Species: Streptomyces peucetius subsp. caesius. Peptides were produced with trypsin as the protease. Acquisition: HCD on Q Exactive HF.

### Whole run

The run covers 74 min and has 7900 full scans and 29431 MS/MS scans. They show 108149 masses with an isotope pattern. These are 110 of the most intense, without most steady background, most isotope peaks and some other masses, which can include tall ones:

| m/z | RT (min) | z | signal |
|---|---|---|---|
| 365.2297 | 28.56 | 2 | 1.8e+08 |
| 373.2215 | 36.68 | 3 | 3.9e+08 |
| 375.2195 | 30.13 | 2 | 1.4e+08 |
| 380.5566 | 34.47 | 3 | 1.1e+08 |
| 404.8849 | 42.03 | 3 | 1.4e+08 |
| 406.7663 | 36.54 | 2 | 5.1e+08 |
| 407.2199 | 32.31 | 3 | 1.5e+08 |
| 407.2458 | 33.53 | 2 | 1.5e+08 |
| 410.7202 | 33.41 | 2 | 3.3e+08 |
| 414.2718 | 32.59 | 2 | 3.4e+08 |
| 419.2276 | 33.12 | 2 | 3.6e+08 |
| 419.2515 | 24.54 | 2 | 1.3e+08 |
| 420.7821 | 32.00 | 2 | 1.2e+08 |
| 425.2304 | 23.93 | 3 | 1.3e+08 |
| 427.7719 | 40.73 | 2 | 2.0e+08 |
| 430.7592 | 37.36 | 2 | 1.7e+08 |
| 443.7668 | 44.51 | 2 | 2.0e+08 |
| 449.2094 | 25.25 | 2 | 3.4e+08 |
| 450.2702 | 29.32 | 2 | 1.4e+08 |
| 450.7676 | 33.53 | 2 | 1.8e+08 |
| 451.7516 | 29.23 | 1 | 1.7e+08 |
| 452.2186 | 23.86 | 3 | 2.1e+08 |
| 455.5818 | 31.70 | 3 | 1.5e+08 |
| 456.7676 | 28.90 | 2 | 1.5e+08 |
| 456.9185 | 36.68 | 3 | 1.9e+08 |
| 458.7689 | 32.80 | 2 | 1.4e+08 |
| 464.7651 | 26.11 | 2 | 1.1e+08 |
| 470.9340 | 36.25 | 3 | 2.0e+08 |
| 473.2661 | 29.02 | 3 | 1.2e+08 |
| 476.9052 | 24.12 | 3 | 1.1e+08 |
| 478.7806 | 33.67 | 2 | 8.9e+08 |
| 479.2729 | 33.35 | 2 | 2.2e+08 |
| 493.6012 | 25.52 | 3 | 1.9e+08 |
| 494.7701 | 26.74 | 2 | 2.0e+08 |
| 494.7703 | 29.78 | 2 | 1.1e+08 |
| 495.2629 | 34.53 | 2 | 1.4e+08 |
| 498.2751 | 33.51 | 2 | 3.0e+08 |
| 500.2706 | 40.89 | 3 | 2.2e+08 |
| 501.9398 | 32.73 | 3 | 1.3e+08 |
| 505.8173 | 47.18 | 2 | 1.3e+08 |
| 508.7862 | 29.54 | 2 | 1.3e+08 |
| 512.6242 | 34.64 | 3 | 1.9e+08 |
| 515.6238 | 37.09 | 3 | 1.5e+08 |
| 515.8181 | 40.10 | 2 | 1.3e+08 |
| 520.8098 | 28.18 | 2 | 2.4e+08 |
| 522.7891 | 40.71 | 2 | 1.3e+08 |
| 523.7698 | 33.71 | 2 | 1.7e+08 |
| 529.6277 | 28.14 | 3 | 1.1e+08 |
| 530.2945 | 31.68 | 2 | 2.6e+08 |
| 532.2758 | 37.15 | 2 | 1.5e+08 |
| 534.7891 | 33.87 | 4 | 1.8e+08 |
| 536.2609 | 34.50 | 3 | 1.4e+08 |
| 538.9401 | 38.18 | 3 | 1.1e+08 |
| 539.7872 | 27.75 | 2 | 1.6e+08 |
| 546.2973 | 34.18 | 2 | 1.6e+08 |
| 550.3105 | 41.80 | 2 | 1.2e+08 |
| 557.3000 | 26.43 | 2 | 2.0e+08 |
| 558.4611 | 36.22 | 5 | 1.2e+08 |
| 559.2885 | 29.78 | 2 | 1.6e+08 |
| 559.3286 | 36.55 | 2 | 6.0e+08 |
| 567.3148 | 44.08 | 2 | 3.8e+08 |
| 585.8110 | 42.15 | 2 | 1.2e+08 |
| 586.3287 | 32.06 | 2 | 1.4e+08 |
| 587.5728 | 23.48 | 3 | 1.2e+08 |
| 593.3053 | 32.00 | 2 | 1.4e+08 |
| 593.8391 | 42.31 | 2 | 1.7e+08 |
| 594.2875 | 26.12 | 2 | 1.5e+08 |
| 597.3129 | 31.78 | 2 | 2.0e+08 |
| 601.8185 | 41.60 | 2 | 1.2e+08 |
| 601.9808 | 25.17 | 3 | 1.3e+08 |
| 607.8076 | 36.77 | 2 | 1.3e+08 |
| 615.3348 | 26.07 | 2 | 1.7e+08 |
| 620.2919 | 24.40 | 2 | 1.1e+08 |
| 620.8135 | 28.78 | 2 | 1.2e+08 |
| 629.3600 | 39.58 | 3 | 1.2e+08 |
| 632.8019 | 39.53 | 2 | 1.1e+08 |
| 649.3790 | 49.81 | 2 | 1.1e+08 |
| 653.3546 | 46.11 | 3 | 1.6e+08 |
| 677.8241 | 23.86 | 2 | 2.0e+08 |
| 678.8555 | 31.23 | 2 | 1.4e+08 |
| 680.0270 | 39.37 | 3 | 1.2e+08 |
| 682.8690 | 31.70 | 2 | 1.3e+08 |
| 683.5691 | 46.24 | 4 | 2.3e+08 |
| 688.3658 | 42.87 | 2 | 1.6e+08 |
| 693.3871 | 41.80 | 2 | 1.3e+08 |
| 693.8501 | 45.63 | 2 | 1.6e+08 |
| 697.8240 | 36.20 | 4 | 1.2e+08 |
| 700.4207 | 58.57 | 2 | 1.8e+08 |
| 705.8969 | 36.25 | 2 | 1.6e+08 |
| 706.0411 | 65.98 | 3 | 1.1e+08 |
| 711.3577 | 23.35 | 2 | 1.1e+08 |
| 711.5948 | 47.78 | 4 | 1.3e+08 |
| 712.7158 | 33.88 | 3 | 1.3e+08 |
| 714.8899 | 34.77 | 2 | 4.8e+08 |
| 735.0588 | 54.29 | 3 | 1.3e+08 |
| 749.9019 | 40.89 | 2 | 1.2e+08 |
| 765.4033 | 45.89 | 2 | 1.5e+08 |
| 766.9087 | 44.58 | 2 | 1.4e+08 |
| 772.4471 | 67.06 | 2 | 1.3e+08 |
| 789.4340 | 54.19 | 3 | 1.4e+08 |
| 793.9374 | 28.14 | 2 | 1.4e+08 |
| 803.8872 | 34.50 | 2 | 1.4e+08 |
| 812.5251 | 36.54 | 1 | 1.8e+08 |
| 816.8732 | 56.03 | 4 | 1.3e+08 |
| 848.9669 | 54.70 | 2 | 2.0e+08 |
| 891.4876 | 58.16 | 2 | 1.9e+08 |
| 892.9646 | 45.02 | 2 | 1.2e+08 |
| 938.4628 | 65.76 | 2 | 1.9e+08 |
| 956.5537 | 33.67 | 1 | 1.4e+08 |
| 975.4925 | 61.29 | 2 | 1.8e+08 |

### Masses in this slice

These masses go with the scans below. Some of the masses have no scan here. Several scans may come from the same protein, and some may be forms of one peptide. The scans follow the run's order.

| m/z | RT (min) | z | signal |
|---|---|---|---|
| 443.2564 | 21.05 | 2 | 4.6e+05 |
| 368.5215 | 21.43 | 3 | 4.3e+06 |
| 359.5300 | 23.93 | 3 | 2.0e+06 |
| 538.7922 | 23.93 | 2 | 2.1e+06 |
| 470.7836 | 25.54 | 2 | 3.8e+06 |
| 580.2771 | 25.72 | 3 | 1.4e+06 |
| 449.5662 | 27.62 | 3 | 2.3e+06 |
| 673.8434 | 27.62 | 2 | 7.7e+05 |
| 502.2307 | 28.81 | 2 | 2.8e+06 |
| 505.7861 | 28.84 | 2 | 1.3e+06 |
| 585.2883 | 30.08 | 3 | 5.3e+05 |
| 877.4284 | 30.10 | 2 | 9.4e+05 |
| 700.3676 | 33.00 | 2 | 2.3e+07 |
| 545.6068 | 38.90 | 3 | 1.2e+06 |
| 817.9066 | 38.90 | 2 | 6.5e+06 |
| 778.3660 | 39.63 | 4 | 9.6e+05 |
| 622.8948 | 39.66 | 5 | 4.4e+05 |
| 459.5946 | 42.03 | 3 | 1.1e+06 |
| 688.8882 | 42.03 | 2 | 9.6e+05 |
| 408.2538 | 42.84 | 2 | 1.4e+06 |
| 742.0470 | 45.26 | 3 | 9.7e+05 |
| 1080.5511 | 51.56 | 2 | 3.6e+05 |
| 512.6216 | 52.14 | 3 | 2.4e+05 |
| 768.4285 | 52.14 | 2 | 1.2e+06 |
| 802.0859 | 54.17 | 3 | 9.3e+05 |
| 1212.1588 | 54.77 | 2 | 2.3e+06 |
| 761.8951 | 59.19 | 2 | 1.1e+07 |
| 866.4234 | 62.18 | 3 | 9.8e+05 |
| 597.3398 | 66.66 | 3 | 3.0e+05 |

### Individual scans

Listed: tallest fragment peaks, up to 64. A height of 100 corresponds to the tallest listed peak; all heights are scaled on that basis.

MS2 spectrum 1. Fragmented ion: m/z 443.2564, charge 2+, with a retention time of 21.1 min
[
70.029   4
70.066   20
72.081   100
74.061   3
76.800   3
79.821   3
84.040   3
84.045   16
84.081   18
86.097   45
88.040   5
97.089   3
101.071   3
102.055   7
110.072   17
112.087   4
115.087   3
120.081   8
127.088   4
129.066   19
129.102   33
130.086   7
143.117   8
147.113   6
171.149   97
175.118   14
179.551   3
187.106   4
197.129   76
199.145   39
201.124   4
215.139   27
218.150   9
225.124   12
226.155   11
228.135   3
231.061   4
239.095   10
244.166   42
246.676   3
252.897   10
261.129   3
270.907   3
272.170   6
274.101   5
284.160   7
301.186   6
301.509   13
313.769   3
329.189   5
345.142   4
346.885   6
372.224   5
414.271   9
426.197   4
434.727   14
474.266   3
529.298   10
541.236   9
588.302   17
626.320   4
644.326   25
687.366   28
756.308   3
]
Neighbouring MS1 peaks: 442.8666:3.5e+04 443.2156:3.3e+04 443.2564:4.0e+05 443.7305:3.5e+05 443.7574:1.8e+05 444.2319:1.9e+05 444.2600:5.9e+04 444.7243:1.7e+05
Top candidate: VVVSEGAPK
Estimated probability: 98%
Source protein: non-specific serine/threonine protein kinase (pknB, A0ABY6I8Q2)
Peak identities:
[
70.029   4 (?)
70.066   20 (immonium P)
72.081   100 (immonium V)
74.061   3 (?)
76.800   3 (?)
79.821   3 (?)
84.040   3 (?)
84.045   16 (immonium E-H2O)
84.081   18 (immonium K-NH3)
86.097   45 (?)
88.040   5 (?)
97.089   3 (?)
101.071   3 (?)
102.055   7 (immonium E)
110.072   17 (?)
112.087   4 (?)
115.087   3 (?)
120.081   8 (?)
127.088   4 (?)
129.066   19 (?)
129.102   33 (y1-H2O)
130.086   7 (y1-NH3)
143.117   8 (?)
147.113   6 (y1)
171.149   97 (a2)
175.118   14 (?)
179.551   3 (?)
187.106   4 (?)
197.129   76 (?)
199.145   39 (b2)
201.124   4 (?)
215.139   27 (?)
218.150   9 (?)
225.124   12 (?)
226.155   11 (y2-H2O)
228.135   3 (?)
231.061   4 (?)
239.095   10 (?)
244.166   42 (y2)
246.676   3 (?)
252.897   10 (?)
261.129   3 (?)
270.907   3 (?)
272.170   6 (?)
274.101   5 (internal SEG)
284.160   7 (?)
301.186   6 (?)
301.509   13 (?)
313.769   3 (?)
329.189   5 (?)
345.142   4 (internal SEGA)
346.885   6 (?)
372.224   5 (y4)
414.271   9 (?)
426.197   4 (?)
434.727   14 (?)
474.266   3 (?)
529.298   10 (?)
541.236   9 (?)
588.302   17 (y6)
626.320   4 (?)
644.326   25 (?)
687.366   28 (y7)
756.308   3 (?)
]

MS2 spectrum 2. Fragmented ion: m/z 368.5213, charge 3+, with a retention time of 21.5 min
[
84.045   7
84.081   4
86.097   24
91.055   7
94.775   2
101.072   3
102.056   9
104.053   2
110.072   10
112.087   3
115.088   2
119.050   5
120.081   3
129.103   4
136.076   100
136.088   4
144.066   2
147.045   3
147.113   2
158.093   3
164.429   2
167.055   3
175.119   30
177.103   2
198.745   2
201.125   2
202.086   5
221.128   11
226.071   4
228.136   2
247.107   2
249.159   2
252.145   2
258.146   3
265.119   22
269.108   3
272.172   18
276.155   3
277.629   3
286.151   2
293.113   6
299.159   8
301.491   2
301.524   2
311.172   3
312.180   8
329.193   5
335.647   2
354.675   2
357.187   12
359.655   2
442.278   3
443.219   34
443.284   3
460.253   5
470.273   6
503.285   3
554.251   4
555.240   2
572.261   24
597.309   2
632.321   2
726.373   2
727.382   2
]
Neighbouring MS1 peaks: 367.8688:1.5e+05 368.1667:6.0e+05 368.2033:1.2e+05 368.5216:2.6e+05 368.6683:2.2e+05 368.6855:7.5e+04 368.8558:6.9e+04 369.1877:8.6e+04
Top candidate: no confident match

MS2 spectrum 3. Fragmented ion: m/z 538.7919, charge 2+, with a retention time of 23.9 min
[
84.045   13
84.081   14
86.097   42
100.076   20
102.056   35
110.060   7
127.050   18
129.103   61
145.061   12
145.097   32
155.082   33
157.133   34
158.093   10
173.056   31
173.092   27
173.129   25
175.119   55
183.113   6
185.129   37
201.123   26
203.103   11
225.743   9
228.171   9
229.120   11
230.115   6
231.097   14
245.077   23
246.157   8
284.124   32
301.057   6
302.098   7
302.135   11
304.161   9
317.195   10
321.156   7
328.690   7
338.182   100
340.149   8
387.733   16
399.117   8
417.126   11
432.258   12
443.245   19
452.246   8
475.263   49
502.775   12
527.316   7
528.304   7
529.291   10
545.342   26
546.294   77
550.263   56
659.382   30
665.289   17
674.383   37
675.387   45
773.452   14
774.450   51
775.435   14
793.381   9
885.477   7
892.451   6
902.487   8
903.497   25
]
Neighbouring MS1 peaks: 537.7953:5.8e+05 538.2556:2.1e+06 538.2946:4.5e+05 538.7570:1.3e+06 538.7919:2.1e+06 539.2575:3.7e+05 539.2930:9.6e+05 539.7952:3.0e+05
Top candidate: ALVKDPDYR
Estimated probability: 99%
Source protein: non-specific serine/threonine protein kinase (pknB, A0ABY6I8Q2)
Peak identities:
[
84.045   13 (?)
84.081   14 (immonium K-NH3)
86.097   42 (immonium L/I)
100.076   20 (?)
102.056   35 (?)
110.060   7 (?)
127.050   18 (?)
129.103   61 (?)
145.061   12 (?)
145.097   32 (?)
155.082   33 (?)
157.133   34 (a2)
158.093   10 (y1-NH3)
173.056   31 (?)
173.092   27 (?)
173.129   25 (?)
175.119   55 (y1)
183.113   6 (?)
185.129   37 (b2)
201.123   26 (?)
203.103   11 (?)
225.743   9 (?)
228.171   9 (?)
229.120   11 (?)
230.115   6 (?)
231.097   14 (?)
245.077   23 (?)
246.157   8 (?)
284.124   32 (?)
301.057   6 (?)
302.098   7 (?)
302.135   11 (?)
304.161   9 (?)
317.195   10 (?)
321.156   7 (y2-NH3)
328.690   7 (?)
338.182   100 (y2)
340.149   8 (?)
387.733   16 (?)
399.117   8 (?)
417.126   11 (?)
432.258   12 (?)
443.245   19 (?)
452.246   8 (?)
475.263   49 (?)
502.775   12 (?)
527.316   7 (b5)
528.304   7 (?)
529.291   10 (?)
545.342   26 (?)
546.294   77 (?)
550.263   56 (y4)
659.382   30 (?)
665.289   17 (y5)
674.383   37 (?)
675.387   45 (?)
773.452   14 (?)
774.450   51 (?)
775.435   14 (?)
793.381   9 (y6)
885.477   7 (?)
892.451   6 (y7)
902.487   8 (?)
903.497   25 (?)
]
Likely also present: GDEDLASAAAR, charge 2, m/z 538.26; its peaks: 173.056 b2; 246.157 y2; 302.098 b3; 317.195 y3; 417.126 b4; 475.263 y5; 659.382 y7

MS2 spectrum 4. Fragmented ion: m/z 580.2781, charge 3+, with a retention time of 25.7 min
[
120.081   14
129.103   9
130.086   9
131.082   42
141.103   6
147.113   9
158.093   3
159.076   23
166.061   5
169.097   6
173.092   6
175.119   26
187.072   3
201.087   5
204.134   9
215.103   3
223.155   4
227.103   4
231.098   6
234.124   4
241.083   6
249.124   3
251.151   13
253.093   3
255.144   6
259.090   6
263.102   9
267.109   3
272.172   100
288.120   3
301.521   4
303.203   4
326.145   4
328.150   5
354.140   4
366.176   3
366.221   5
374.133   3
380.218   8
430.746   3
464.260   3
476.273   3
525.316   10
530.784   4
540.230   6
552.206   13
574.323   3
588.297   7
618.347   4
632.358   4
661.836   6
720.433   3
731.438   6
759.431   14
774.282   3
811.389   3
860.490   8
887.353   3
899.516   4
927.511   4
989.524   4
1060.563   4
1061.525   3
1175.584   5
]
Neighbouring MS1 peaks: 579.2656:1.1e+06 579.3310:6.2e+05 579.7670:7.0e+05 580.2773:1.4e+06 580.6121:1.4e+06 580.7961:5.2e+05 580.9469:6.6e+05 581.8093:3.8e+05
Top candidate: not identified

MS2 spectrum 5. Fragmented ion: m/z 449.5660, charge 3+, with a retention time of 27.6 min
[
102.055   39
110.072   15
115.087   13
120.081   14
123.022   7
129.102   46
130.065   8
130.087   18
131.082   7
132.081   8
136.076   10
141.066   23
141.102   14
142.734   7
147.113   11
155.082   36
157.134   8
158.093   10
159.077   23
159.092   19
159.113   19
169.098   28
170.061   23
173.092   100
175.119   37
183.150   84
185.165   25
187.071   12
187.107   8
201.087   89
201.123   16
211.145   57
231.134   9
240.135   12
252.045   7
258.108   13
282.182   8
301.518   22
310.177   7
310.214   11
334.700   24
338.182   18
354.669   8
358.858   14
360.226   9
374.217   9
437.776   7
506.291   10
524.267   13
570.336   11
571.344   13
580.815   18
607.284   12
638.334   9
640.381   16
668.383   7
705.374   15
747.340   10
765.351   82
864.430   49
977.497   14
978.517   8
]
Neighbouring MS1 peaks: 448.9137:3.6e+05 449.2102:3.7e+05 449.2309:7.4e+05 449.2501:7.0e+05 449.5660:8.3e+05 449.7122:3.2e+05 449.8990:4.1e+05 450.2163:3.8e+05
Top candidate: ADLARDPSFQAR
Estimated probability: 90%
Source protein: non-specific serine/threonine protein kinase (pknB, A0ABY6I8Q2)
Peak identities:
[
102.055   39 (?)
110.072   15 (?)
115.087   13 (?)
120.081   14 (immonium F)
123.022   7 (?)
129.102   46 (?)
130.065   8 (?)
130.087   18 (?)
131.082   7 (?)
132.081   8 (?)
136.076   10 (?)
141.066   23 (?)
141.102   14 (?)
142.734   7 (?)
147.113   11 (?)
155.082   36 (?)
157.134   8 (?)
158.093   10 (y1-NH3)
159.077   23 (a2)
159.092   19 (?)
159.113   19 (?)
169.098   28 (?)
170.061   23 (?)
173.092   100 (?)
175.119   37 (y1)
183.150   84 (?)
185.165   25 (?)
187.071   12 (b2)
187.107   8 (?)
201.087   89 (?)
201.123   16 (?)
211.145   57 (?)
231.134   9 (?)
240.135   12 (?)
252.045   7 (?)
258.108   13 (?)
282.182   8 (?)
301.518   22 (?)
310.177   7 (?)
310.214   11 (?)
334.700   24 (?)
338.182   18 (?)
354.669   8 (?)
358.858   14 (?)
360.226   9 (?)
374.217   9 (y3)
437.776   7 (?)
506.291   10 (?)
524.267   13 (y9++)
570.336   11 (?)
571.344   13 (?)
580.815   18 (y10++)
607.284   12 (?)
638.334   9 (y11++)
640.381   16 (?)
668.383   7 (?)
705.374   15 (y6)
747.340   10 (?)
765.351   82 (?)
864.430   49 (?)
977.497   14 (?)
978.517   8 (?)
]

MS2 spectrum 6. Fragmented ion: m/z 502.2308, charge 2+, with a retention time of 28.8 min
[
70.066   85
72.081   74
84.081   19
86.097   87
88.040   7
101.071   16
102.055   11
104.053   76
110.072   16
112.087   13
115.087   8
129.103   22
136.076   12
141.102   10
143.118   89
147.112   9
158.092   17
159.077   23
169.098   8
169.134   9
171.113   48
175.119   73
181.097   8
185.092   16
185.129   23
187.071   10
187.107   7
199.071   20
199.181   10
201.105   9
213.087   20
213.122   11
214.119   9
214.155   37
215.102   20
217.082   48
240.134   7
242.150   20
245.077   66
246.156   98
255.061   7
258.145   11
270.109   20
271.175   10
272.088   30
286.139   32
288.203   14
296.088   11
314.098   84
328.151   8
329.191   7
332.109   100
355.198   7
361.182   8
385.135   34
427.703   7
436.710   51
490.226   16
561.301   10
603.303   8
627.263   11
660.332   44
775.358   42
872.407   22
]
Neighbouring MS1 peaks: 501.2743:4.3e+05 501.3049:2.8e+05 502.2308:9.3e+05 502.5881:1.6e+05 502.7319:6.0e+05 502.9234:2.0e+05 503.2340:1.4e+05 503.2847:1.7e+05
Top candidate: MPDGLEDAR
Estimated probability: 99%
Peak identities:
[
70.066   85 (immonium P)
72.081   74 (?)
84.081   19 (?)
86.097   87 (immonium L/I)
88.040   7 (immonium D)
101.071   16 (?)
102.055   11 (immonium E)
104.053   76 (immonium M)
110.072   16 (?)
112.087   13 (immonium R-NH3)
115.087   8 (?)
129.103   22 (?)
136.076   12 (?)
141.102   10 (?)
143.118   89 (?)
147.112   9 (?)
158.092   17 (y1-NH3)
159.077   23 (?)
169.098   8 (?)
169.134   9 (?)
171.113   48 (?)
175.119   73 (y1)
181.097   8 (?)
185.092   16 (?)
185.129   23 (?)
187.071   10 (?)
187.107   7 (?)
199.071   20 (?)
199.181   10 (?)
201.105   9 (a2)
213.087   20 (?)
213.122   11 (?)
214.119   9 (?)
214.155   37 (?)
215.102   20 (?)
217.082   48 (?)
240.134   7 (?)
242.150   20 (?)
245.077   66 (?)
246.156   98 (y2)
255.061   7 (?)
258.145   11 (?)
270.109   20 (internal PDG)
271.175   10 (?)
272.088   30 (?)
286.139   32 (internal DGL)
288.203   14 (?)
296.088   11 (?)
314.098   84 (?)
328.151   8 (?)
329.191   7 (?)
332.109   100 (?)
355.198   7 (?)
361.182   8 (y3)
385.135   34 (?)
427.703   7 (y8-H2O++)
436.710   51 (y8++)
490.226   16 (y4)
561.301   10 (?)
603.303   8 (?)
627.263   11 (internal PDGLED)
660.332   44 (y6)
775.358   42 (y7)
872.407   22 (y8)
]

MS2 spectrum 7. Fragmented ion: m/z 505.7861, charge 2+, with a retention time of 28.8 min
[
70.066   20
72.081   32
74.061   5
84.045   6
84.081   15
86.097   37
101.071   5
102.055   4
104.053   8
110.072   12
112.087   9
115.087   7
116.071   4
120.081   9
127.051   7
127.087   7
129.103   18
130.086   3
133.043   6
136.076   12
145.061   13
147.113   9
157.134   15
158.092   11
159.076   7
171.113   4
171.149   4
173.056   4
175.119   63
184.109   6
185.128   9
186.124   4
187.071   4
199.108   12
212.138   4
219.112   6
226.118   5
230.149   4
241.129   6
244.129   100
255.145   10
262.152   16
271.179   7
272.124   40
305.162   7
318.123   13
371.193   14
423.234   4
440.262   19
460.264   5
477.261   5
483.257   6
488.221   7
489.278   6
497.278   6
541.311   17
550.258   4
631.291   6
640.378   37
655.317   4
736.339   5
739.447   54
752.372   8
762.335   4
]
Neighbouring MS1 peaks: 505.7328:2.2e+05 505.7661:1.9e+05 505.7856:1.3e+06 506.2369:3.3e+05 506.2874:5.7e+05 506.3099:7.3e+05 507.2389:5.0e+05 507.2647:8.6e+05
Top candidate: (cam)-DVVVTPAPR
Estimated probability: 80%
Close rivals: D(cam)VVVTPAPR (10%)
Positional isomers that this scan does not fully resolve.
Peak identities, taking the likeliest candidate:
[
70.066   20 (immonium P)
72.081   32 (immonium V)
74.061   5 (immonium T)
84.045   6 (?)
84.081   15 (?)
86.097   37 (?)
101.071   5 (?)
102.055   4 (?)
104.053   8 (?)
110.072   12 (?)
112.087   9 (immonium R-NH3)
115.087   7 (?)
116.071   4 (?)
120.081   9 (?)
127.051   7 (?)
127.087   7 (?)
129.103   18 (?)
130.086   3 (?)
133.043   6 (?)
136.076   12 (?)
145.061   13 (a1)
147.113   9 (?)
157.134   15 (?)
158.092   11 (y1-NH3)
159.076   7 (?)
171.113   4 (internal TP-CO)
171.149   4 (?)
173.056   4 (b1)
175.119   63 (y1)
184.109   6 (?)
185.128   9 (?)
186.124   4 (?)
187.071   4 (?)
199.108   12 (internal TP)
212.138   4 (?)
219.112   6 (?)
226.118   5 (?)
230.149   4 (?)
241.129   6 (?)
244.129   100 (a2)
255.145   10 (y2-NH3)
262.152   16 (y5-H2O++)
271.179   7 (?)
272.124   40 (b2)
305.162   7 (?)
318.123   13 (?)
371.193   14 (b3)
423.234   4 (y4-NH3)
440.262   19 (y4)
460.264   5 (?)
477.261   5 (?)
483.257   6 (?)
488.221   7 (?)
489.278   6 (?)
497.278   6 (?)
541.311   17 (y5)
550.258   4 (?)
631.291   6 (?)
640.378   37 (y6)
655.317   4 (?)
736.339   5 (?)
739.447   54 (y7)
752.372   8 (?)
762.335   4 (?)
]

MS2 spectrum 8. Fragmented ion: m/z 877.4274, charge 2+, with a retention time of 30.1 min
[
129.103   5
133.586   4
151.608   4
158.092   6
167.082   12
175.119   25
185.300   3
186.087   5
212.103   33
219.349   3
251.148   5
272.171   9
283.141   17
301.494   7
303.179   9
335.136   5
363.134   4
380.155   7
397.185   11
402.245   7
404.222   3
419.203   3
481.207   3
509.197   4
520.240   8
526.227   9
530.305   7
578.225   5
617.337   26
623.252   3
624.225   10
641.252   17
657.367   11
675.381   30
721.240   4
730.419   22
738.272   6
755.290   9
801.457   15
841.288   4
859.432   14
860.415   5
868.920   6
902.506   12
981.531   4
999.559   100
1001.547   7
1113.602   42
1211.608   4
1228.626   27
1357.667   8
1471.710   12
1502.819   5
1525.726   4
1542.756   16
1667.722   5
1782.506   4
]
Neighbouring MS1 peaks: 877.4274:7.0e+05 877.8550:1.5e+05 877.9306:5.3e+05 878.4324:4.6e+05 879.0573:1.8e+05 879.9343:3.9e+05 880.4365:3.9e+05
Top candidate: PNANEDNPTALSQVQR
Estimated probability: 99%
Source protein: CCA tRNA nucleotidyltransferase (OGH68_18555, A0ABY6IBP5)
Peak identities:
[
129.103   5 (?)
133.586   4 (?)
151.608   4 (?)
158.092   6 (y1-NH3)
167.082   12 (?)
175.119   25 (y1)
185.300   3 (?)
186.087   5 (internal NA)
212.103   33 (b2)
219.349   3 (?)
251.148   5 (?)
272.171   9 (?)
283.141   17 (b3)
301.494   7 (?)
303.179   9 (y2)
335.136   5 (?)
363.134   4 (?)
380.155   7 (b4-NH3)
397.185   11 (b4)
402.245   7 (y3)
404.222   3 (?)
419.203   3 (?)
481.207   3 (?)
509.197   4 (b5-NH3)
520.240   8 (?)
526.227   9 (b5)
530.305   7 (y4)
578.225   5 (?)
617.337   26 (y5)
623.252   3 (?)
624.225   10 (b6-NH3)
641.252   17 (b6)
657.367   11 (?)
675.381   30 (?)
721.240   4 (?)
730.419   22 (y6)
738.272   6 (b7-NH3)
755.290   9 (b7)
801.457   15 (y7)
841.288   4 (?)
859.432   14 (?)
860.415   5 (?)
868.920   6 (p-NH3++)
902.506   12 (y8)
981.531   4 (?)
999.559   100 (y9)
1001.547   7 (?)
1113.602   42 (y10)
1211.608   4 (y11-NH3)
1228.626   27 (y11)
1357.667   8 (y12)
1471.710   12 (y13)
1502.819   5 (?)
1525.726   4 (y14-NH3)
1542.756   16 (y14)
1667.722   5 (?)
1782.506   4 (?)
]

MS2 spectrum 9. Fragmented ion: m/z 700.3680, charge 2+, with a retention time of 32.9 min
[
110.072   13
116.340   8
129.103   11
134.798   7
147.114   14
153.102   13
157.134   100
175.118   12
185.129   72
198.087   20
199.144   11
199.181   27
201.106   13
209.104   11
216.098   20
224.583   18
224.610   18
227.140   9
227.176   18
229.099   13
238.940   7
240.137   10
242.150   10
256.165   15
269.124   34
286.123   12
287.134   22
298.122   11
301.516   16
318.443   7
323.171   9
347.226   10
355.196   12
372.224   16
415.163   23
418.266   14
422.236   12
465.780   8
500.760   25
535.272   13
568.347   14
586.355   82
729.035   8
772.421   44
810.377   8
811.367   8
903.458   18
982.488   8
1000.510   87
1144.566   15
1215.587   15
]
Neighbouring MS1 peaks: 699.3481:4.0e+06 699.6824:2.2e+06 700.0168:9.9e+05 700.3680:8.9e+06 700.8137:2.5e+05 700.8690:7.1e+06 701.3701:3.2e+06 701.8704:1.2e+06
Top candidate: AIAGSPMGEPAATVK
Estimated probability: 99%
Peak identities:
[
110.072   13 (?)
116.340   8 (?)
129.103   11 (y1-H2O)
134.798   7 (?)
147.114   14 (y1)
153.102   13 (?)
157.134   100 (a2)
175.118   12 (?)
185.129   72 (b2)
198.087   20 (internal AGS-H2O)
199.144   11 (?)
199.181   27 (?)
201.106   13 (internal PM-CO)
209.104   11 (?)
216.098   20 (internal AGS)
224.583   18 (?)
224.610   18 (?)
227.140   9 (?)
227.176   18 (?)
229.099   13 (internal PM)
238.940   7 (?)
240.137   10 (?)
242.150   10 (internal IAG)
256.165   15 (b3)
269.124   34 (?)
286.123   12 (internal PMG)
287.134   22 (?)
298.122   11 (?)
301.516   16 (?)
318.443   7 (?)
323.171   9 (?)
347.226   10 (y3)
355.196   12 (?)
372.224   16 (?)
415.163   23 (internal PMGE)
418.266   14 (y4)
422.236   12 (?)
465.780   8 (?)
500.760   25 (y10++)
535.272   13 (y11-H2O++)
568.347   14 (y6-H2O)
586.355   82 (y6)
729.035   8 (?)
772.421   44 (y8)
810.377   8 (?)
811.367   8 (?)
903.458   18 (y9)
982.488   8 (?)
1000.510   87 (y10)
1144.566   15 (y12)
1215.587   15 (?)
]

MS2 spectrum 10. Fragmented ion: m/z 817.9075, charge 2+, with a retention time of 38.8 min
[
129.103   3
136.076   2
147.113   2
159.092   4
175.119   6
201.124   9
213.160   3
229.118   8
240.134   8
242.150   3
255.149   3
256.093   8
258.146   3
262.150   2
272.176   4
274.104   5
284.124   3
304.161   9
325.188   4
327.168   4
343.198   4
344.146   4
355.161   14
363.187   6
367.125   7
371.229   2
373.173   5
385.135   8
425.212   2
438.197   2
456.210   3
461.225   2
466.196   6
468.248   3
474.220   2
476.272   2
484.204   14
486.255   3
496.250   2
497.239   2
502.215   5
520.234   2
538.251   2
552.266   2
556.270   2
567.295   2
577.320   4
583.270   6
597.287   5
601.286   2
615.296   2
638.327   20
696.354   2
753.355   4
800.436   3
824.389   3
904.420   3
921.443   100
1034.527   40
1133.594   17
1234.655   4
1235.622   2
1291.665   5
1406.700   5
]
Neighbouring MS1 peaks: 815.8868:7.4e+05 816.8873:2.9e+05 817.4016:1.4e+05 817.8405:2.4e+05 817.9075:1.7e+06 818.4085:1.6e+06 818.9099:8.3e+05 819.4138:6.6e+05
Top candidate: VEDGTVLPADAAAYSR
Estimated probability: 99%
Peak identities:
[
129.103   3 (?)
136.076   2 (immonium Y)
147.113   2 (?)
159.092   4 (?)
175.119   6 (y1)
201.124   9 (a2)
213.160   3 (internal VL)
229.118   8 (b2)
240.134   8 (internal GTV-H2O)
242.150   3 (?)
255.149   3 (?)
256.093   8 (internal DGT-H2O)
258.146   3 (internal GTV)
262.150   2 (y2)
272.176   4 (?)
274.104   5 (internal DGT)
284.124   3 (internal PAD)
304.161   9 (?)
325.188   4 (?)
327.168   4 (?)
343.198   4 (?)
344.146   4 (b3)
355.161   14 (internal PADA)
363.187   6 (?)
367.125   7 (?)
371.229   2 (internal GTVL)
373.173   5 (internal DGTV)
385.135   8 (?)
425.212   2 (y3)
438.197   2 (?)
456.210   3 (?)
461.225   2 (y9++)
466.196   6 (?)
468.248   3 (?)
474.220   2 (a5)
476.272   2 (?)
484.204   14 (b5-H2O)
486.255   3 (?)
496.250   2 (y4)
497.239   2 (internal PADAAA)
502.215   5 (b5)
520.234   2 (?)
538.251   2 (?)
552.266   2 (?)
556.270   2 (?)
567.295   2 (y5)
577.320   4 (?)
583.270   6 (b6-H2O)
597.287   5 (?)
601.286   2 (b6)
615.296   2 (?)
638.327   20 (y6)
696.354   2 (b7-H2O)
753.355   4 (y7)
800.436   3 (?)
824.389   3 (y8)
904.420   3 (y9-NH3)
921.443   100 (y9)
1034.527   40 (y10)
1133.594   17 (y11)
1234.655   4 (y12)
1235.622   2 (?)
1291.665   5 (y13)
1406.700   5 (y14)
]

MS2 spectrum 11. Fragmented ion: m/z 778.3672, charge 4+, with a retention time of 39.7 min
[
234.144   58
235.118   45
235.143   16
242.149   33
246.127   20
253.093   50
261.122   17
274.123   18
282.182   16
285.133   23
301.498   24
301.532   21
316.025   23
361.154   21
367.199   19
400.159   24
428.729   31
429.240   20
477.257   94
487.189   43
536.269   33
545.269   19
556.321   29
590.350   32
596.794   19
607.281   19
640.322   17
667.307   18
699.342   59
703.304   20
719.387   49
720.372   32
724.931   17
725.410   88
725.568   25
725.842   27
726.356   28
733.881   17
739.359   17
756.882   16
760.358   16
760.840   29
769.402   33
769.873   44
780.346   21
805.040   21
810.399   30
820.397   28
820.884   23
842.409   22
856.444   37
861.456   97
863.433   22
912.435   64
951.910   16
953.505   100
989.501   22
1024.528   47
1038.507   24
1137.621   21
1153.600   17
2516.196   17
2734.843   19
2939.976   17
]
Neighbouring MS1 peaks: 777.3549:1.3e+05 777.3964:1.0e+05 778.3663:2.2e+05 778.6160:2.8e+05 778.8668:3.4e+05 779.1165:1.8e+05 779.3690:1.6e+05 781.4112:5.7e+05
Top candidate: IVSFHDPEDDDSC(cam)KDAAALAPHEATALSK
Estimated probability: 90%
Peak identities:
[
234.144   58 (y2)
235.118   45 (?)
235.143   16 (?)
242.149   33 (?)
246.127   20 (?)
253.093   50 (?)
261.122   17 (?)
274.123   18 (?)
282.182   16 (b3-H2O)
285.133   23 (?)
301.498   24 (?)
301.532   21 (?)
316.025   23 (?)
361.154   21 (?)
367.199   19 (?)
400.159   24 (internal FHD)
428.729   31 (y8++)
429.240   20 (?)
477.257   94 (y9++)
487.189   43 (internal SFHD)
536.269   33 (?)
545.269   19 (?)
556.321   29 (?)
590.350   32 (y6)
596.794   19 (?)
607.281   19 (internal PHEATA)
640.322   17 (?)
667.307   18 (?)
699.342   59 (b6)
703.304   20 (?)
719.387   49 (y7)
720.372   32 (?)
724.931   17 (?)
725.410   88 (?)
725.568   25 (?)
725.842   27 (?)
726.356   28 (?)
733.881   17 (?)
739.359   17 (?)
756.882   16 (?)
760.358   16 (?)
760.840   29 (?)
769.402   33 (?)
769.873   44 (?)
780.346   21 (?)
805.040   21 (?)
810.399   30 (?)
820.397   28 (?)
820.884   23 (?)
842.409   22 (?)
856.444   37 (y8)
861.456   97 (?)
863.433   22 (?)
912.435   64 (y18-NH3++)
951.910   16 (b17++)
953.505   100 (y9)
989.501   22 (?)
1024.528   47 (y10)
1038.507   24 (?)
1137.621   21 (y11)
1153.600   17 (?)
2516.196   17 (?)
2734.843   19 (?)
2939.976   17 (?)
]

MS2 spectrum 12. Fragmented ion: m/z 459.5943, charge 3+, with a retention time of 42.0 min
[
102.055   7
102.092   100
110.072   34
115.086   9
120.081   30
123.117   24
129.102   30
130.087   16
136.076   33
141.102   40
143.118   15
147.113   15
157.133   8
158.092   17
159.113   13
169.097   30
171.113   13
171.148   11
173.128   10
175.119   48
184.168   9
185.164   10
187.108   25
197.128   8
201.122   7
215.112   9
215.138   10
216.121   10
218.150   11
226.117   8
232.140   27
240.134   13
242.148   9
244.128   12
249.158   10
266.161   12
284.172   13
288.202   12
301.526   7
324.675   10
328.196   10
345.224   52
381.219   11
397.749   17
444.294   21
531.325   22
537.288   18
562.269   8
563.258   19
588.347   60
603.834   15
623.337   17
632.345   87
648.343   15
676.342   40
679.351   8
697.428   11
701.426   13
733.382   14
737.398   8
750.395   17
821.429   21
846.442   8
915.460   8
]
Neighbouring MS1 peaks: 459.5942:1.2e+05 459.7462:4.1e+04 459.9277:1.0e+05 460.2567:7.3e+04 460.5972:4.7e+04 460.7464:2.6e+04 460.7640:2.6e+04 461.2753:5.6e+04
Top candidate: LGGRYELGSVLGR
Estimated probability: 99%
Source protein: non-specific serine/threonine protein kinase (pknB, A0ABY6I8Q2)
Peak identities:
[
102.055   7 (immonium E)
102.092   100 (?)
110.072   34 (?)
115.086   9 (?)
120.081   30 (?)
123.117   24 (?)
129.102   30 (?)
130.087   16 (?)
136.076   33 (immonium Y)
141.102   40 (?)
143.118   15 (a2)
147.113   15 (?)
157.133   8 (?)
158.092   17 (y1-NH3)
159.113   13 (internal SV-CO)
169.097   30 (internal SV-H2O)
171.113   13 (b2)
171.148   11 (?)
173.128   10 (?)
175.119   48 (y1)
184.168   9 (?)
185.164   10 (?)
187.108   25 (internal SV)
197.128   8 (?)
201.122   7 (?)
215.112   9 (y2-NH3)
215.138   10 (?)
216.121   10 (?)
218.150   11 (?)
226.117   8 (internal GSV-H2O)
232.140   27 (y2)
240.134   13 (?)
242.148   9 (?)
244.128   12 (internal GSV)
249.158   10 (?)
266.161   12 (?)
284.172   13 (?)
288.202   12 (?)
301.526   7 (?)
324.675   10 (?)
328.196   10 (y3-NH3)
345.224   52 (y3)
381.219   11 (?)
397.749   17 (?)
444.294   21 (y4)
531.325   22 (y5)
537.288   18 (?)
562.269   8 (?)
563.258   19 (?)
588.347   60 (y6)
603.834   15 (y11++)
623.337   17 (y12-H2O++)
632.345   87 (y12++)
648.343   15 (a6)
676.342   40 (b6)
679.351   8 (?)
697.428   11 (?)
701.426   13 (y7)
733.382   14 (?)
737.398   8 (?)
750.395   17 (?)
821.429   21 (?)
846.442   8 (b8)
915.460   8 (b9-H2O)
]

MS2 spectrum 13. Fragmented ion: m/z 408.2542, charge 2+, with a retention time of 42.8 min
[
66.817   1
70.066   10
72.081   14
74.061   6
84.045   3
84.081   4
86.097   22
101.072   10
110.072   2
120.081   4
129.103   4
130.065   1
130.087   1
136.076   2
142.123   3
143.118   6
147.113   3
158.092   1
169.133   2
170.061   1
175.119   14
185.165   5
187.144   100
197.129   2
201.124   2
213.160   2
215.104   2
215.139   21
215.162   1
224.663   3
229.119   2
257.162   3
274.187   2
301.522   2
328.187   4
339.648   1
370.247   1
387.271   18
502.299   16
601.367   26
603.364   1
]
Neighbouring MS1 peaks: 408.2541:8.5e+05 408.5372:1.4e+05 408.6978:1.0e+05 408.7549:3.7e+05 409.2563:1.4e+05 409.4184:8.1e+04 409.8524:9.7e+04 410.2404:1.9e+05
Top candidate: TLVDLVR
Estimated probability: 99%
Peak identities:
[
66.817   1 (?)
70.066   10 (?)
72.081   14 (immonium V)
74.061   6 (a1)
84.045   3 (?)
84.081   4 (?)
86.097   22 (immonium L/I)
101.072   10 (?)
110.072   2 (?)
120.081   4 (?)
129.103   4 (?)
130.065   1 (?)
130.087   1 (?)
136.076   2 (?)
142.123   3 (?)
143.118   6 (?)
147.113   3 (?)
158.092   1 (y1-NH3)
169.133   2 (?)
170.061   1 (?)
175.119   14 (y1)
185.165   5 (internal LV-CO)
187.144   100 (a2)
197.129   2 (b2-H2O)
201.124   2 (internal DL-CO)
213.160   2 (internal LV)
215.104   2 (internal VD)
215.139   21 (b2)
215.162   1 (?)
224.663   3 (?)
229.119   2 (internal DL)
257.162   3 (y2-NH3)
274.187   2 (y2)
301.522   2 (?)
328.187   4 (internal LVD)
339.648   1 (?)
370.247   1 (y3-NH3)
387.271   18 (y3)
502.299   16 (y4)
601.367   26 (y5)
603.364   1 (?)
]

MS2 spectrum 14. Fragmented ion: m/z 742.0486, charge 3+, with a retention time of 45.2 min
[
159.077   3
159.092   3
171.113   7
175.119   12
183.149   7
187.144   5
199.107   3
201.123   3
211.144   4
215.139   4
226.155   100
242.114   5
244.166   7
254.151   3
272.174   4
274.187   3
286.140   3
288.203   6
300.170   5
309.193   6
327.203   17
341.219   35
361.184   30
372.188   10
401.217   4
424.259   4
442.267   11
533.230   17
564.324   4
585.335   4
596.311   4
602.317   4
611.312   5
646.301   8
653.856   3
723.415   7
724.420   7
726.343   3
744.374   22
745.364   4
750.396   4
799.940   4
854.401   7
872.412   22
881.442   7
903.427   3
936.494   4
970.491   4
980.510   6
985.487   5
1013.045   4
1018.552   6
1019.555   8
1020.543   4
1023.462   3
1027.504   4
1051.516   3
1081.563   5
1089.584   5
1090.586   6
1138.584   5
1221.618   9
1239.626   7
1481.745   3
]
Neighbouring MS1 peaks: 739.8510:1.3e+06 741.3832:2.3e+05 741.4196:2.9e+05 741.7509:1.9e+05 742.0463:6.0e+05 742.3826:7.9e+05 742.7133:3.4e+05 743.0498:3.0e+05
Top candidate: GIDGPIRGDVTGTIEPLGDGER
Estimated probability: 99%
Peak identities:
[
159.077   3 (?)
159.092   3 (?)
171.113   7 (b2)
175.119   12 (y1)
183.149   7 (?)
187.144   5 (?)
199.107   3 (?)
201.123   3 (?)
211.144   4 (?)
215.139   4 (?)
226.155   100 (?)
242.114   5 (?)
244.166   7 (?)
254.151   3 (?)
272.174   4 (?)
274.187   3 (?)
286.140   3 (b3)
288.203   6 (?)
300.170   5 (?)
309.193   6 (?)
327.203   17 (?)
341.219   35 (?)
361.184   30 (y3)
372.188   10 (y7++)
401.217   4 (?)
424.259   4 (?)
442.267   11 (?)
533.230   17 (y5)
564.324   4 (?)
585.335   4 (?)
596.311   4 (?)
602.317   4 (?)
611.312   5 (b13-H2O++)
646.301   8 (?)
653.856   3 (?)
723.415   7 (?)
724.420   7 (?)
726.343   3 (y7-NH3)
744.374   22 (?)
745.364   4 (?)
750.396   4 (?)
799.940   4 (?)
854.401   7 (y8-H2O)
872.412   22 (y8)
881.442   7 (b9)
903.427   3 (?)
936.494   4 (?)
970.491   4 (?)
980.510   6 (b10)
985.487   5 (y9)
1013.045   4 (?)
1018.552   6 (?)
1019.555   8 (?)
1020.543   4 (?)
1023.462   3 (?)
1027.504   4 (y20++)
1051.516   3 (?)
1081.563   5 (b11)
1089.584   5 (?)
1090.586   6 (?)
1138.584   5 (b12)
1221.618   9 (b13-H2O)
1239.626   7 (b13)
1481.745   3 (b15)
]

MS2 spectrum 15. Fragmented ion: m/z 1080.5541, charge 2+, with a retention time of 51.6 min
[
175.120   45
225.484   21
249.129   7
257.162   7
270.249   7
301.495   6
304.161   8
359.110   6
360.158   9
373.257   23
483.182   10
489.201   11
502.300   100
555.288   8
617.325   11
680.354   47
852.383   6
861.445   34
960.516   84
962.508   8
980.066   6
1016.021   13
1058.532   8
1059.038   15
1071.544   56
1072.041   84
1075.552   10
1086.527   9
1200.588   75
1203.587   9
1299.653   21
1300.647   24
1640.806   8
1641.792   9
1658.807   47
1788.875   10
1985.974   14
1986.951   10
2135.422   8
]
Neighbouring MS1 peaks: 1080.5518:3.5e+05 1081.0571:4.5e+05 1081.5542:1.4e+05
Top candidate: ETTLGALDRQDVPFDEVVR
Estimated probability: 99%
Peak identities:
[
175.120   45 (y1)
225.484   21 (?)
249.129   7 (?)
257.162   7 (y2-NH3)
270.249   7 (?)
301.495   6 (?)
304.161   8 (?)
359.110   6 (?)
360.158   9 (internal PFD)
373.257   23 (y3)
483.182   10 (?)
489.201   11 (internal PFDE)
502.300   100 (y4)
555.288   8 (?)
617.325   11 (y5)
680.354   47 (y11++)
852.383   6 (?)
861.445   34 (y7)
960.516   84 (y8)
962.508   8 (?)
980.066   6 (?)
1016.021   13 (y18++)
1058.532   8 (?)
1059.038   15 (?)
1071.544   56 (p-H2O++)
1072.041   84 (p-NH3++)
1075.552   10 (y9)
1086.527   9 (?)
1200.588   75 (b11)
1203.587   9 (y10)
1299.653   21 (b12)
1300.647   24 (b12 iso1)
1640.806   8 (b15-H2O)
1641.792   9 (b15-NH3)
1658.807   47 (b15)
1788.875   10 (?)
1985.974   14 (b18)
1986.951   10 (?)
2135.422   8 (?)
]

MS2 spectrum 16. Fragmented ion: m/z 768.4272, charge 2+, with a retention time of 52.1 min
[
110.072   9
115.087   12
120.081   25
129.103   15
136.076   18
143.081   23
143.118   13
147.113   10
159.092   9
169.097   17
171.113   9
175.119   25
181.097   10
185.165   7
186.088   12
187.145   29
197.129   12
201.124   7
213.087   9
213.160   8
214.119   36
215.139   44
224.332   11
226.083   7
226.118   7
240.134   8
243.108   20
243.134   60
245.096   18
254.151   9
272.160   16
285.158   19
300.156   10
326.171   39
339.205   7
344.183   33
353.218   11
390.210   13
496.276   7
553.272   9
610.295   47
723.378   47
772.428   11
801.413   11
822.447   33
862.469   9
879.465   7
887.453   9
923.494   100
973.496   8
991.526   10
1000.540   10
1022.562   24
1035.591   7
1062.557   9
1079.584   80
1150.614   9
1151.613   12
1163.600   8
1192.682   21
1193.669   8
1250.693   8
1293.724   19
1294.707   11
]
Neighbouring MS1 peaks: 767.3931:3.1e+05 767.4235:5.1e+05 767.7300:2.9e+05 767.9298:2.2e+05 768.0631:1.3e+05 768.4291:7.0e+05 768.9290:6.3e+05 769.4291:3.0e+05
Top candidate: LETLGVTVIGYGTGR
Estimated probability: 99%
Peak identities:
[
110.072   9 (?)
115.087   12 (?)
120.081   25 (?)
129.103   15 (?)
136.076   18 (immonium Y)
143.081   23 (?)
143.118   13 (internal LG-CO)
147.113   10 (?)
159.092   9 (?)
169.097   17 (?)
171.113   9 (internal LG)
175.119   25 (y1)
181.097   10 (?)
185.165   7 (internal VI-CO)
186.088   12 (?)
187.145   29 (?)
197.129   12 (?)
201.124   7 (internal VT)
213.087   9 (?)
213.160   8 (internal VI)
214.119   36 (?)
215.139   44 (a2)
224.332   11 (?)
226.083   7 (?)
226.118   7 (?)
240.134   8 (?)
243.108   20 (?)
243.134   60 (b2)
245.096   18 (?)
254.151   9 (internal TLG-H2O)
272.160   16 (internal TLG)
285.158   19 (?)
300.156   10 (?)
326.171   39 (b3-H2O)
339.205   7 (?)
344.183   33 (b3)
353.218   11 (?)
390.210   13 (y4)
496.276   7 (b5-H2O)
553.272   9 (y5)
610.295   47 (y6)
723.378   47 (y7)
772.428   11 (?)
801.413   11 (?)
822.447   33 (y8)
862.469   9 (?)
879.465   7 (?)
887.453   9 (?)
923.494   100 (y9)
973.496   8 (?)
991.526   10 (?)
1000.540   10 (?)
1022.562   24 (y10)
1035.591   7 (?)
1062.557   9 (y11-NH3)
1079.584   80 (y11)
1150.614   9 (?)
1151.613   12 (?)
1163.600   8 (?)
1192.682   21 (?)
1193.669   8 (?)
1250.693   8 (?)
1293.724   19 (y13)
1294.707   11 (?)
]

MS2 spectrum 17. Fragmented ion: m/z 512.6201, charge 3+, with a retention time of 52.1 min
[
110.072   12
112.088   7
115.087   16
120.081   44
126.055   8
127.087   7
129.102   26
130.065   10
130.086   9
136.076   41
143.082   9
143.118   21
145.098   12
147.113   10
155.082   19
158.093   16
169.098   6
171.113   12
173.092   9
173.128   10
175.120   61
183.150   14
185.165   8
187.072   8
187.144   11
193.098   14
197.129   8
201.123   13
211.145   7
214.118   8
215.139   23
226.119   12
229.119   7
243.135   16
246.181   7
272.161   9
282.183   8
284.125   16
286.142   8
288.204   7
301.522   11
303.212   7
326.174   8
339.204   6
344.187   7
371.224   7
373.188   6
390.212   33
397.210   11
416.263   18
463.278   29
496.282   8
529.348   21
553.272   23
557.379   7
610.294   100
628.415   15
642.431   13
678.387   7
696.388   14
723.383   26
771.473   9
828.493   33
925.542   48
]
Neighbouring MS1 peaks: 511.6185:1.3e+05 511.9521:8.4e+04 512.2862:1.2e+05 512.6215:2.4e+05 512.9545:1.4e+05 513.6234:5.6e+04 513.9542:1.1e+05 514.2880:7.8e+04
Same neutral mass as scan 16, at another charge and at about the same time. Recurring here: scan 16's b2, b3, y1, y4, y5, y6 and y7.
Top candidate: LETLGVTVIGYGTGR
Estimated probability: 99%
Peak identities:
[
110.072   12 (?)
112.088   7 (immonium R-NH3)
115.087   16 (?)
120.081   44 (?)
126.055   8 (?)
127.087   7 (?)
129.102   26 (?)
130.065   10 (?)
130.086   9 (?)
136.076   41 (immonium Y)
143.082   9 (?)
143.118   21 (?)
145.098   12 (?)
147.113   10 (?)
155.082   19 (?)
158.093   16 (y1-NH3)
169.098   6 (?)
171.113   12 (?)
173.092   9 (?)
173.128   10 (?)
175.120   61 (y1)
183.150   14 (?)
185.165   8 (?)
187.072   8 (?)
187.144   11 (?)
193.098   14 (?)
197.129   8 (?)
201.123   13 (?)
211.145   7 (?)
214.118   8 (?)
215.139   23 (a2)
226.119   12 (?)
229.119   7 (?)
243.135   16 (b2)
246.181   7 (?)
272.161   9 (internal TLG)
282.183   8 (?)
284.125   16 (?)
286.142   8 (?)
288.204   7 (?)
301.522   11 (?)
303.212   7 (?)
326.174   8 (b3-H2O)
339.204   6 (?)
344.187   7 (b3)
371.224   7 (?)
373.188   6 (y4-NH3)
390.212   33 (y4)
397.210   11 (?)
416.263   18 (?)
463.278   29 (?)
496.282   8 (b5-H2O)
529.348   21 (?)
553.272   23 (y5)
557.379   7 (?)
610.294   100 (y6)
628.415   15 (?)
642.431   13 (?)
678.387   7 (?)
696.388   14 (b7-H2O)
723.383   26 (y7)
771.473   9 (?)
828.493   33 (?)
925.542   48 (?)
]

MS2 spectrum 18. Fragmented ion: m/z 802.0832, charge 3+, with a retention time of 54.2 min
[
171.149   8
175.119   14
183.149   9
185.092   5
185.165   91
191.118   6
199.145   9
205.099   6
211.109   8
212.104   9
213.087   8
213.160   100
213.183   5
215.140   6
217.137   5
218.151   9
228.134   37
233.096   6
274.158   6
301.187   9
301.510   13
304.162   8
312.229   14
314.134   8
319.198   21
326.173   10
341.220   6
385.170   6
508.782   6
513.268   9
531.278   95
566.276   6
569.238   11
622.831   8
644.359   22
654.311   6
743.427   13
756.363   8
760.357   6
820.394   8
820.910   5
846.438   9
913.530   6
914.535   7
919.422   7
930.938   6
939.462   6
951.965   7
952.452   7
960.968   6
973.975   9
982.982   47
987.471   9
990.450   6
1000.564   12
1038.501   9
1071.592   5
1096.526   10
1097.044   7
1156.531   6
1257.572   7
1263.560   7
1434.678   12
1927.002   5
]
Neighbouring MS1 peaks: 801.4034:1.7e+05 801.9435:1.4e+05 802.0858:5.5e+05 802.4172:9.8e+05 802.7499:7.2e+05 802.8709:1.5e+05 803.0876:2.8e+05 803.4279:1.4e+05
Top candidate: no reliable match

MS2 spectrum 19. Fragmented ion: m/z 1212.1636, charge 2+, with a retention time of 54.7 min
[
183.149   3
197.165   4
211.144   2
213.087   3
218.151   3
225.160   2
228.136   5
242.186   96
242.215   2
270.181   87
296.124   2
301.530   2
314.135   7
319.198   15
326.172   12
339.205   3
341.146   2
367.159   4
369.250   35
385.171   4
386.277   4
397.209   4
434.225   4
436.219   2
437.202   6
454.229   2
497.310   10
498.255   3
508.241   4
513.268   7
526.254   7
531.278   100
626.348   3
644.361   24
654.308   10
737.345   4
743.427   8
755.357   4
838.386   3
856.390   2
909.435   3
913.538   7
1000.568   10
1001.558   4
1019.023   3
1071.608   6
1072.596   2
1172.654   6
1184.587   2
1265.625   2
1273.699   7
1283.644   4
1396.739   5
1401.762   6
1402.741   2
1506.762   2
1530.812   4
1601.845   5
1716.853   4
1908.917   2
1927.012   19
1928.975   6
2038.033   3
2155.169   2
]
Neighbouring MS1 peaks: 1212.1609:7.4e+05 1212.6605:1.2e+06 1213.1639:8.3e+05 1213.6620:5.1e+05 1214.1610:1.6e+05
Top candidate: no reliable match

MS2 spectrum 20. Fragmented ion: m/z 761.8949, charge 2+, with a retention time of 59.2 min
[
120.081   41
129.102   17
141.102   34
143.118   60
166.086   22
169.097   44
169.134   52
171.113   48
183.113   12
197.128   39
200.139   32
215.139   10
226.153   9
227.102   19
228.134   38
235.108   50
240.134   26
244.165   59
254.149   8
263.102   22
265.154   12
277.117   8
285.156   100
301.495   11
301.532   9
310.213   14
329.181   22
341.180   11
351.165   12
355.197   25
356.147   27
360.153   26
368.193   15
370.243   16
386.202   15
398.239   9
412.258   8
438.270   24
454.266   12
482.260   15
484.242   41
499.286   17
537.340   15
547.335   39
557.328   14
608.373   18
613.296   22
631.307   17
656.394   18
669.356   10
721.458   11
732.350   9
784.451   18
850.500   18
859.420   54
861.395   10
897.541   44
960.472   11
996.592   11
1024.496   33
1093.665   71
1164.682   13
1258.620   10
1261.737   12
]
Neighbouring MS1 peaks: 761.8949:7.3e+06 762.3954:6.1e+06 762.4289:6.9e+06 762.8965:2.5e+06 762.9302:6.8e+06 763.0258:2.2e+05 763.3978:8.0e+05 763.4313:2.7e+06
Top candidate: DFTVNAM(ox)AVALPEK as its M+1 isotope
Estimated probability: 25%
Close rivals: DFTVNAM(ox)AVALEPK as its M+1 isotope (5%)
Two adjacent residues could be the other way round.
Source protein: CCA tRNA nucleotidyltransferase (OGH68_18555, A0ABY6IBP5), if the peptide is right
Peak identities, taking the likeliest candidate:
[
120.081   41 (immonium F)
129.102   17 (y1-H2O)
141.102   34 (?)
143.118   60 (?)
166.086   22 (?)
169.097   44 (?)
169.134   52 (?)
171.113   48 (?)
183.113   12 (?)
197.128   39 (?)
200.139   32 (?)
215.139   10 (?)
226.153   9 (?)
227.102   19 (?)
228.134   38 (?)
235.108   50 (a2)
240.134   26 (?)
244.165   59 (?)
254.149   8 (?)
263.102   22 (b2)
265.154   12 (?)
277.117   8 (?)
285.156   100 (?)
301.495   11 (?)
301.532   9 (?)
310.213   14 (?)
329.181   22 (?)
341.180   11 (?)
351.165   12 (?)
355.197   25 (y3-H2O)
356.147   27 (?)
360.153   26 (?)
368.193   15 (?)
370.243   16 (?)
386.202   15 (?)
398.239   9 (?)
412.258   8 (?)
438.270   24 (?)
454.266   12 (?)
482.260   15 (?)
484.242   41 (?)
499.286   17 (?)
537.340   15 (?)
547.335   39 (?)
557.328   14 (y5)
608.373   18 (?)
613.296   22 (?)
631.307   17 (?)
656.394   18 (y6)
669.356   10 (?)
721.458   11 (?)
732.350   9 (?)
784.451   18 (?)
850.500   18 (?)
859.420   54 (?)
861.395   10 (?)
897.541   44 (?)
960.472   11 (?)
996.592   11 (?)
1024.496   33 (?)
1093.665   71 (?)
1164.682   13 (?)
1258.620   10 (?)
1261.737   12 (?)
]

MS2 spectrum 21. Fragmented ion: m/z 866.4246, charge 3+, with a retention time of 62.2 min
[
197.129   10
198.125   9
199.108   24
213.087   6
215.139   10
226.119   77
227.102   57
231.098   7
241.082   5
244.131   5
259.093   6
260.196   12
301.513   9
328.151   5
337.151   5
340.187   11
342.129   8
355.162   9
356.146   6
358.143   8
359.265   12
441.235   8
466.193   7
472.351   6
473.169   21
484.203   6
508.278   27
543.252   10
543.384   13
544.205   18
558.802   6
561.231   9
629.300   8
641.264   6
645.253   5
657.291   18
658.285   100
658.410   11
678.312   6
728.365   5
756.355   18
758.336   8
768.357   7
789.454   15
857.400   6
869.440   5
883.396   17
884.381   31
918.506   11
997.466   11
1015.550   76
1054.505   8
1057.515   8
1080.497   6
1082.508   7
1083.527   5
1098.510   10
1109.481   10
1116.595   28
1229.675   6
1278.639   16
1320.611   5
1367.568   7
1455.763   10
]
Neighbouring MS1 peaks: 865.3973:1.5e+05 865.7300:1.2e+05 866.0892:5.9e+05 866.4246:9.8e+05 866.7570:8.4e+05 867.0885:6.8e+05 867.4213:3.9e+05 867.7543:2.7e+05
Top candidate: EEPQPPSNFDPEITPEMDAIVLK as its M+1 isotope
Estimated probability: 98%
Source protein: non-specific serine/threonine protein kinase (pknB, A0ABY6I8Q2)
Peak identities:
[
197.129   10 (?)
198.125   9 (?)
199.108   24 (?)
213.087   6 (?)
215.139   10 (?)
226.119   77 (?)
227.102   57 (?)
231.098   7 (a2)
241.082   5 (b2-H2O)
244.131   5 (?)
259.093   6 (b2)
260.196   12 (y2)
301.513   9 (?)
328.151   5 (a3)
337.151   5 (internal EPQ-H2O)
340.187   11 (internal PEI)
342.129   8 (internal DPE)
355.162   9 (internal EPQ)
356.146   6 (b3)
358.143   8 (internal PEM)
359.265   12 (y3)
441.235   8 (internal PEIT)
466.193   7 (b4-H2O)
472.351   6 (y4)
473.169   21 (internal PEMD)
484.203   6 (b4)
508.278   27 (y9++)
543.252   10 (internal PPSNF)
543.384   13 (y5)
544.205   18 (internal PEMDA)
558.802   6 (y10++)
561.231   9 (internal PSNFD)
629.300   8 (?)
641.264   6 (?)
645.253   5 (?)
657.291   18 (internal PEMDAI)
658.285   100 (internal PPSNFD)
658.410   11 (y6)
678.312   6 (b6)
728.365   5 (?)
756.355   18 (?)
758.336   8 (?)
768.357   7 (?)
789.454   15 (y7)
857.400   6 (?)
869.440   5 (?)
883.396   17 (?)
884.381   31 (?)
918.506   11 (y8)
997.466   11 (?)
1015.550   76 (y9)
1054.505   8 (?)
1057.515   8 (?)
1080.497   6 (?)
1082.508   7 (?)
1083.527   5 (?)
1098.510   10 (?)
1109.481   10 (?)
1116.595   28 (y10)
1229.675   6 (y11)
1278.639   16 (?)
1320.611   5 (?)
1367.568   7 (b12)
1455.763   10 (y13)
]

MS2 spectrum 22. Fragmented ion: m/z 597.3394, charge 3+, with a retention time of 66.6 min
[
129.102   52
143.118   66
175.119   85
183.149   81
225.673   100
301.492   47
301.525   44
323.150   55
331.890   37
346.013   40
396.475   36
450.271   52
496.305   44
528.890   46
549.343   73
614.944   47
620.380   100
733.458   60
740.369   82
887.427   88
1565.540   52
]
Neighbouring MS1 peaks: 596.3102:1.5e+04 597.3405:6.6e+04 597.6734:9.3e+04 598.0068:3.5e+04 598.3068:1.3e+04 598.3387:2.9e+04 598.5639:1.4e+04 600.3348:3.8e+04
Top candidate: AVPPLAAVALFDEALHR
Estimated probability: 90%
Source protein: Nuclease SbcCD subunit D (sbcD, A0ABY6I1M6)
Peak identities:
[
129.102   52 (?)
143.118   66 (a2)
175.119   85 (y1)
183.149   81 (?)
225.673   100 (?)
301.492   47 (?)
301.525   44 (?)
323.150   55 (?)
331.890   37 (?)
346.013   40 (?)
396.475   36 (?)
450.271   52 (internal PPLAA)
496.305   44 (y4)
528.890   46 (?)
549.343   73 (b6)
614.944   47 (?)
620.380   100 (b7)
733.458   60 (?)
740.369   82 (y6)
887.427   88 (y7)
1565.540   52 (?)
]

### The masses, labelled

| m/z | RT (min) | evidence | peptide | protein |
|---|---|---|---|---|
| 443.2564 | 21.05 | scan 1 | VVVSEGAPK | pknB |
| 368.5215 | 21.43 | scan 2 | unassigned | - |
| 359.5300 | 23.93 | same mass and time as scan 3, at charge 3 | ALVKDPDYR | pknB |
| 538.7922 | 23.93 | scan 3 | ALVKDPDYR | pknB |
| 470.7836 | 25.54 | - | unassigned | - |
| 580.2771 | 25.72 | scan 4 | unassigned | - |
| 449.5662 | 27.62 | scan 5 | ADLARDPSFQAR | pknB |
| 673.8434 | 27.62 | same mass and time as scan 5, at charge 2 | ADLARDPSFQAR | pknB |
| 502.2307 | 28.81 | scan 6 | MPDGLEDAR | - |
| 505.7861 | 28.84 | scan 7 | (cam)-DVVVTPAPR (site uncertain) | - |
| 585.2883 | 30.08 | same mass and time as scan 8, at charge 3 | PNANEDNPTALSQVQR | CCA tRNA nucleotidyltransferase (A0ABY6IBP5) |
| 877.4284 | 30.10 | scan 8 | PNANEDNPTALSQVQR | CCA tRNA nucleotidyltransferase (A0ABY6IBP5) |
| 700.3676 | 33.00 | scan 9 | AIAGSPMGEPAATVK | - |
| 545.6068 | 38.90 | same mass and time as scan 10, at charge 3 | VEDGTVLPADAAAYSR | - |
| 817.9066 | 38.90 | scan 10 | VEDGTVLPADAAAYSR | - |
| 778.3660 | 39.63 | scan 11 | IVSFHDPEDDDSC(cam)KDAAALAPHEATALSK | - |
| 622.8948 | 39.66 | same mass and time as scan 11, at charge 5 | IVSFHDPEDDDSC(cam)KDAAALAPHEATALSK | - |
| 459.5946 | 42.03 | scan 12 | LGGRYELGSVLGR | pknB |
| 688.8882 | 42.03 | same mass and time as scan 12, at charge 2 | LGGRYELGSVLGR | pknB |
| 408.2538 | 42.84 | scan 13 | TLVDLVR | - |
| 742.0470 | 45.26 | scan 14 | GIDGPIRGDVTGTIEPLGDGER | - |
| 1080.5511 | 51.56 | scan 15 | ETTLGALDRQDVPFDEVVR | - |
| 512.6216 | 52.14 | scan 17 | LETLGVTVIGYGTGR | - |
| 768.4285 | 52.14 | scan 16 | LETLGVTVIGYGTGR | - |
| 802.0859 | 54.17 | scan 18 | unassigned | - |
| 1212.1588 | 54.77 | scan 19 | unassigned | - |
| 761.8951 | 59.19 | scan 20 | DFTVNAM(ox)AVALPEK as its M+1 isotope (only a guess) | CCA tRNA nucleotidyltransferase (A0ABY6IBP5), if the peptide is right |
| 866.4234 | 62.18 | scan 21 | EEPQPPSNFDPEITPEMDAIVLK as its M+1 isotope | pknB |
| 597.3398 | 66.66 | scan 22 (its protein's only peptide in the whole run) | AVPPLAAVALFDEALHR | sbcD (rests on one peptide) |

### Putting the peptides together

- Scans 1, 3, 5, 12 and 21: 5 peptides of non-specific serine/threonine protein kinase (pknB, A0ABY6I8Q2). These scans cover residues 7-19, 44-55, 231-262 and 437-445 of its 665 residues.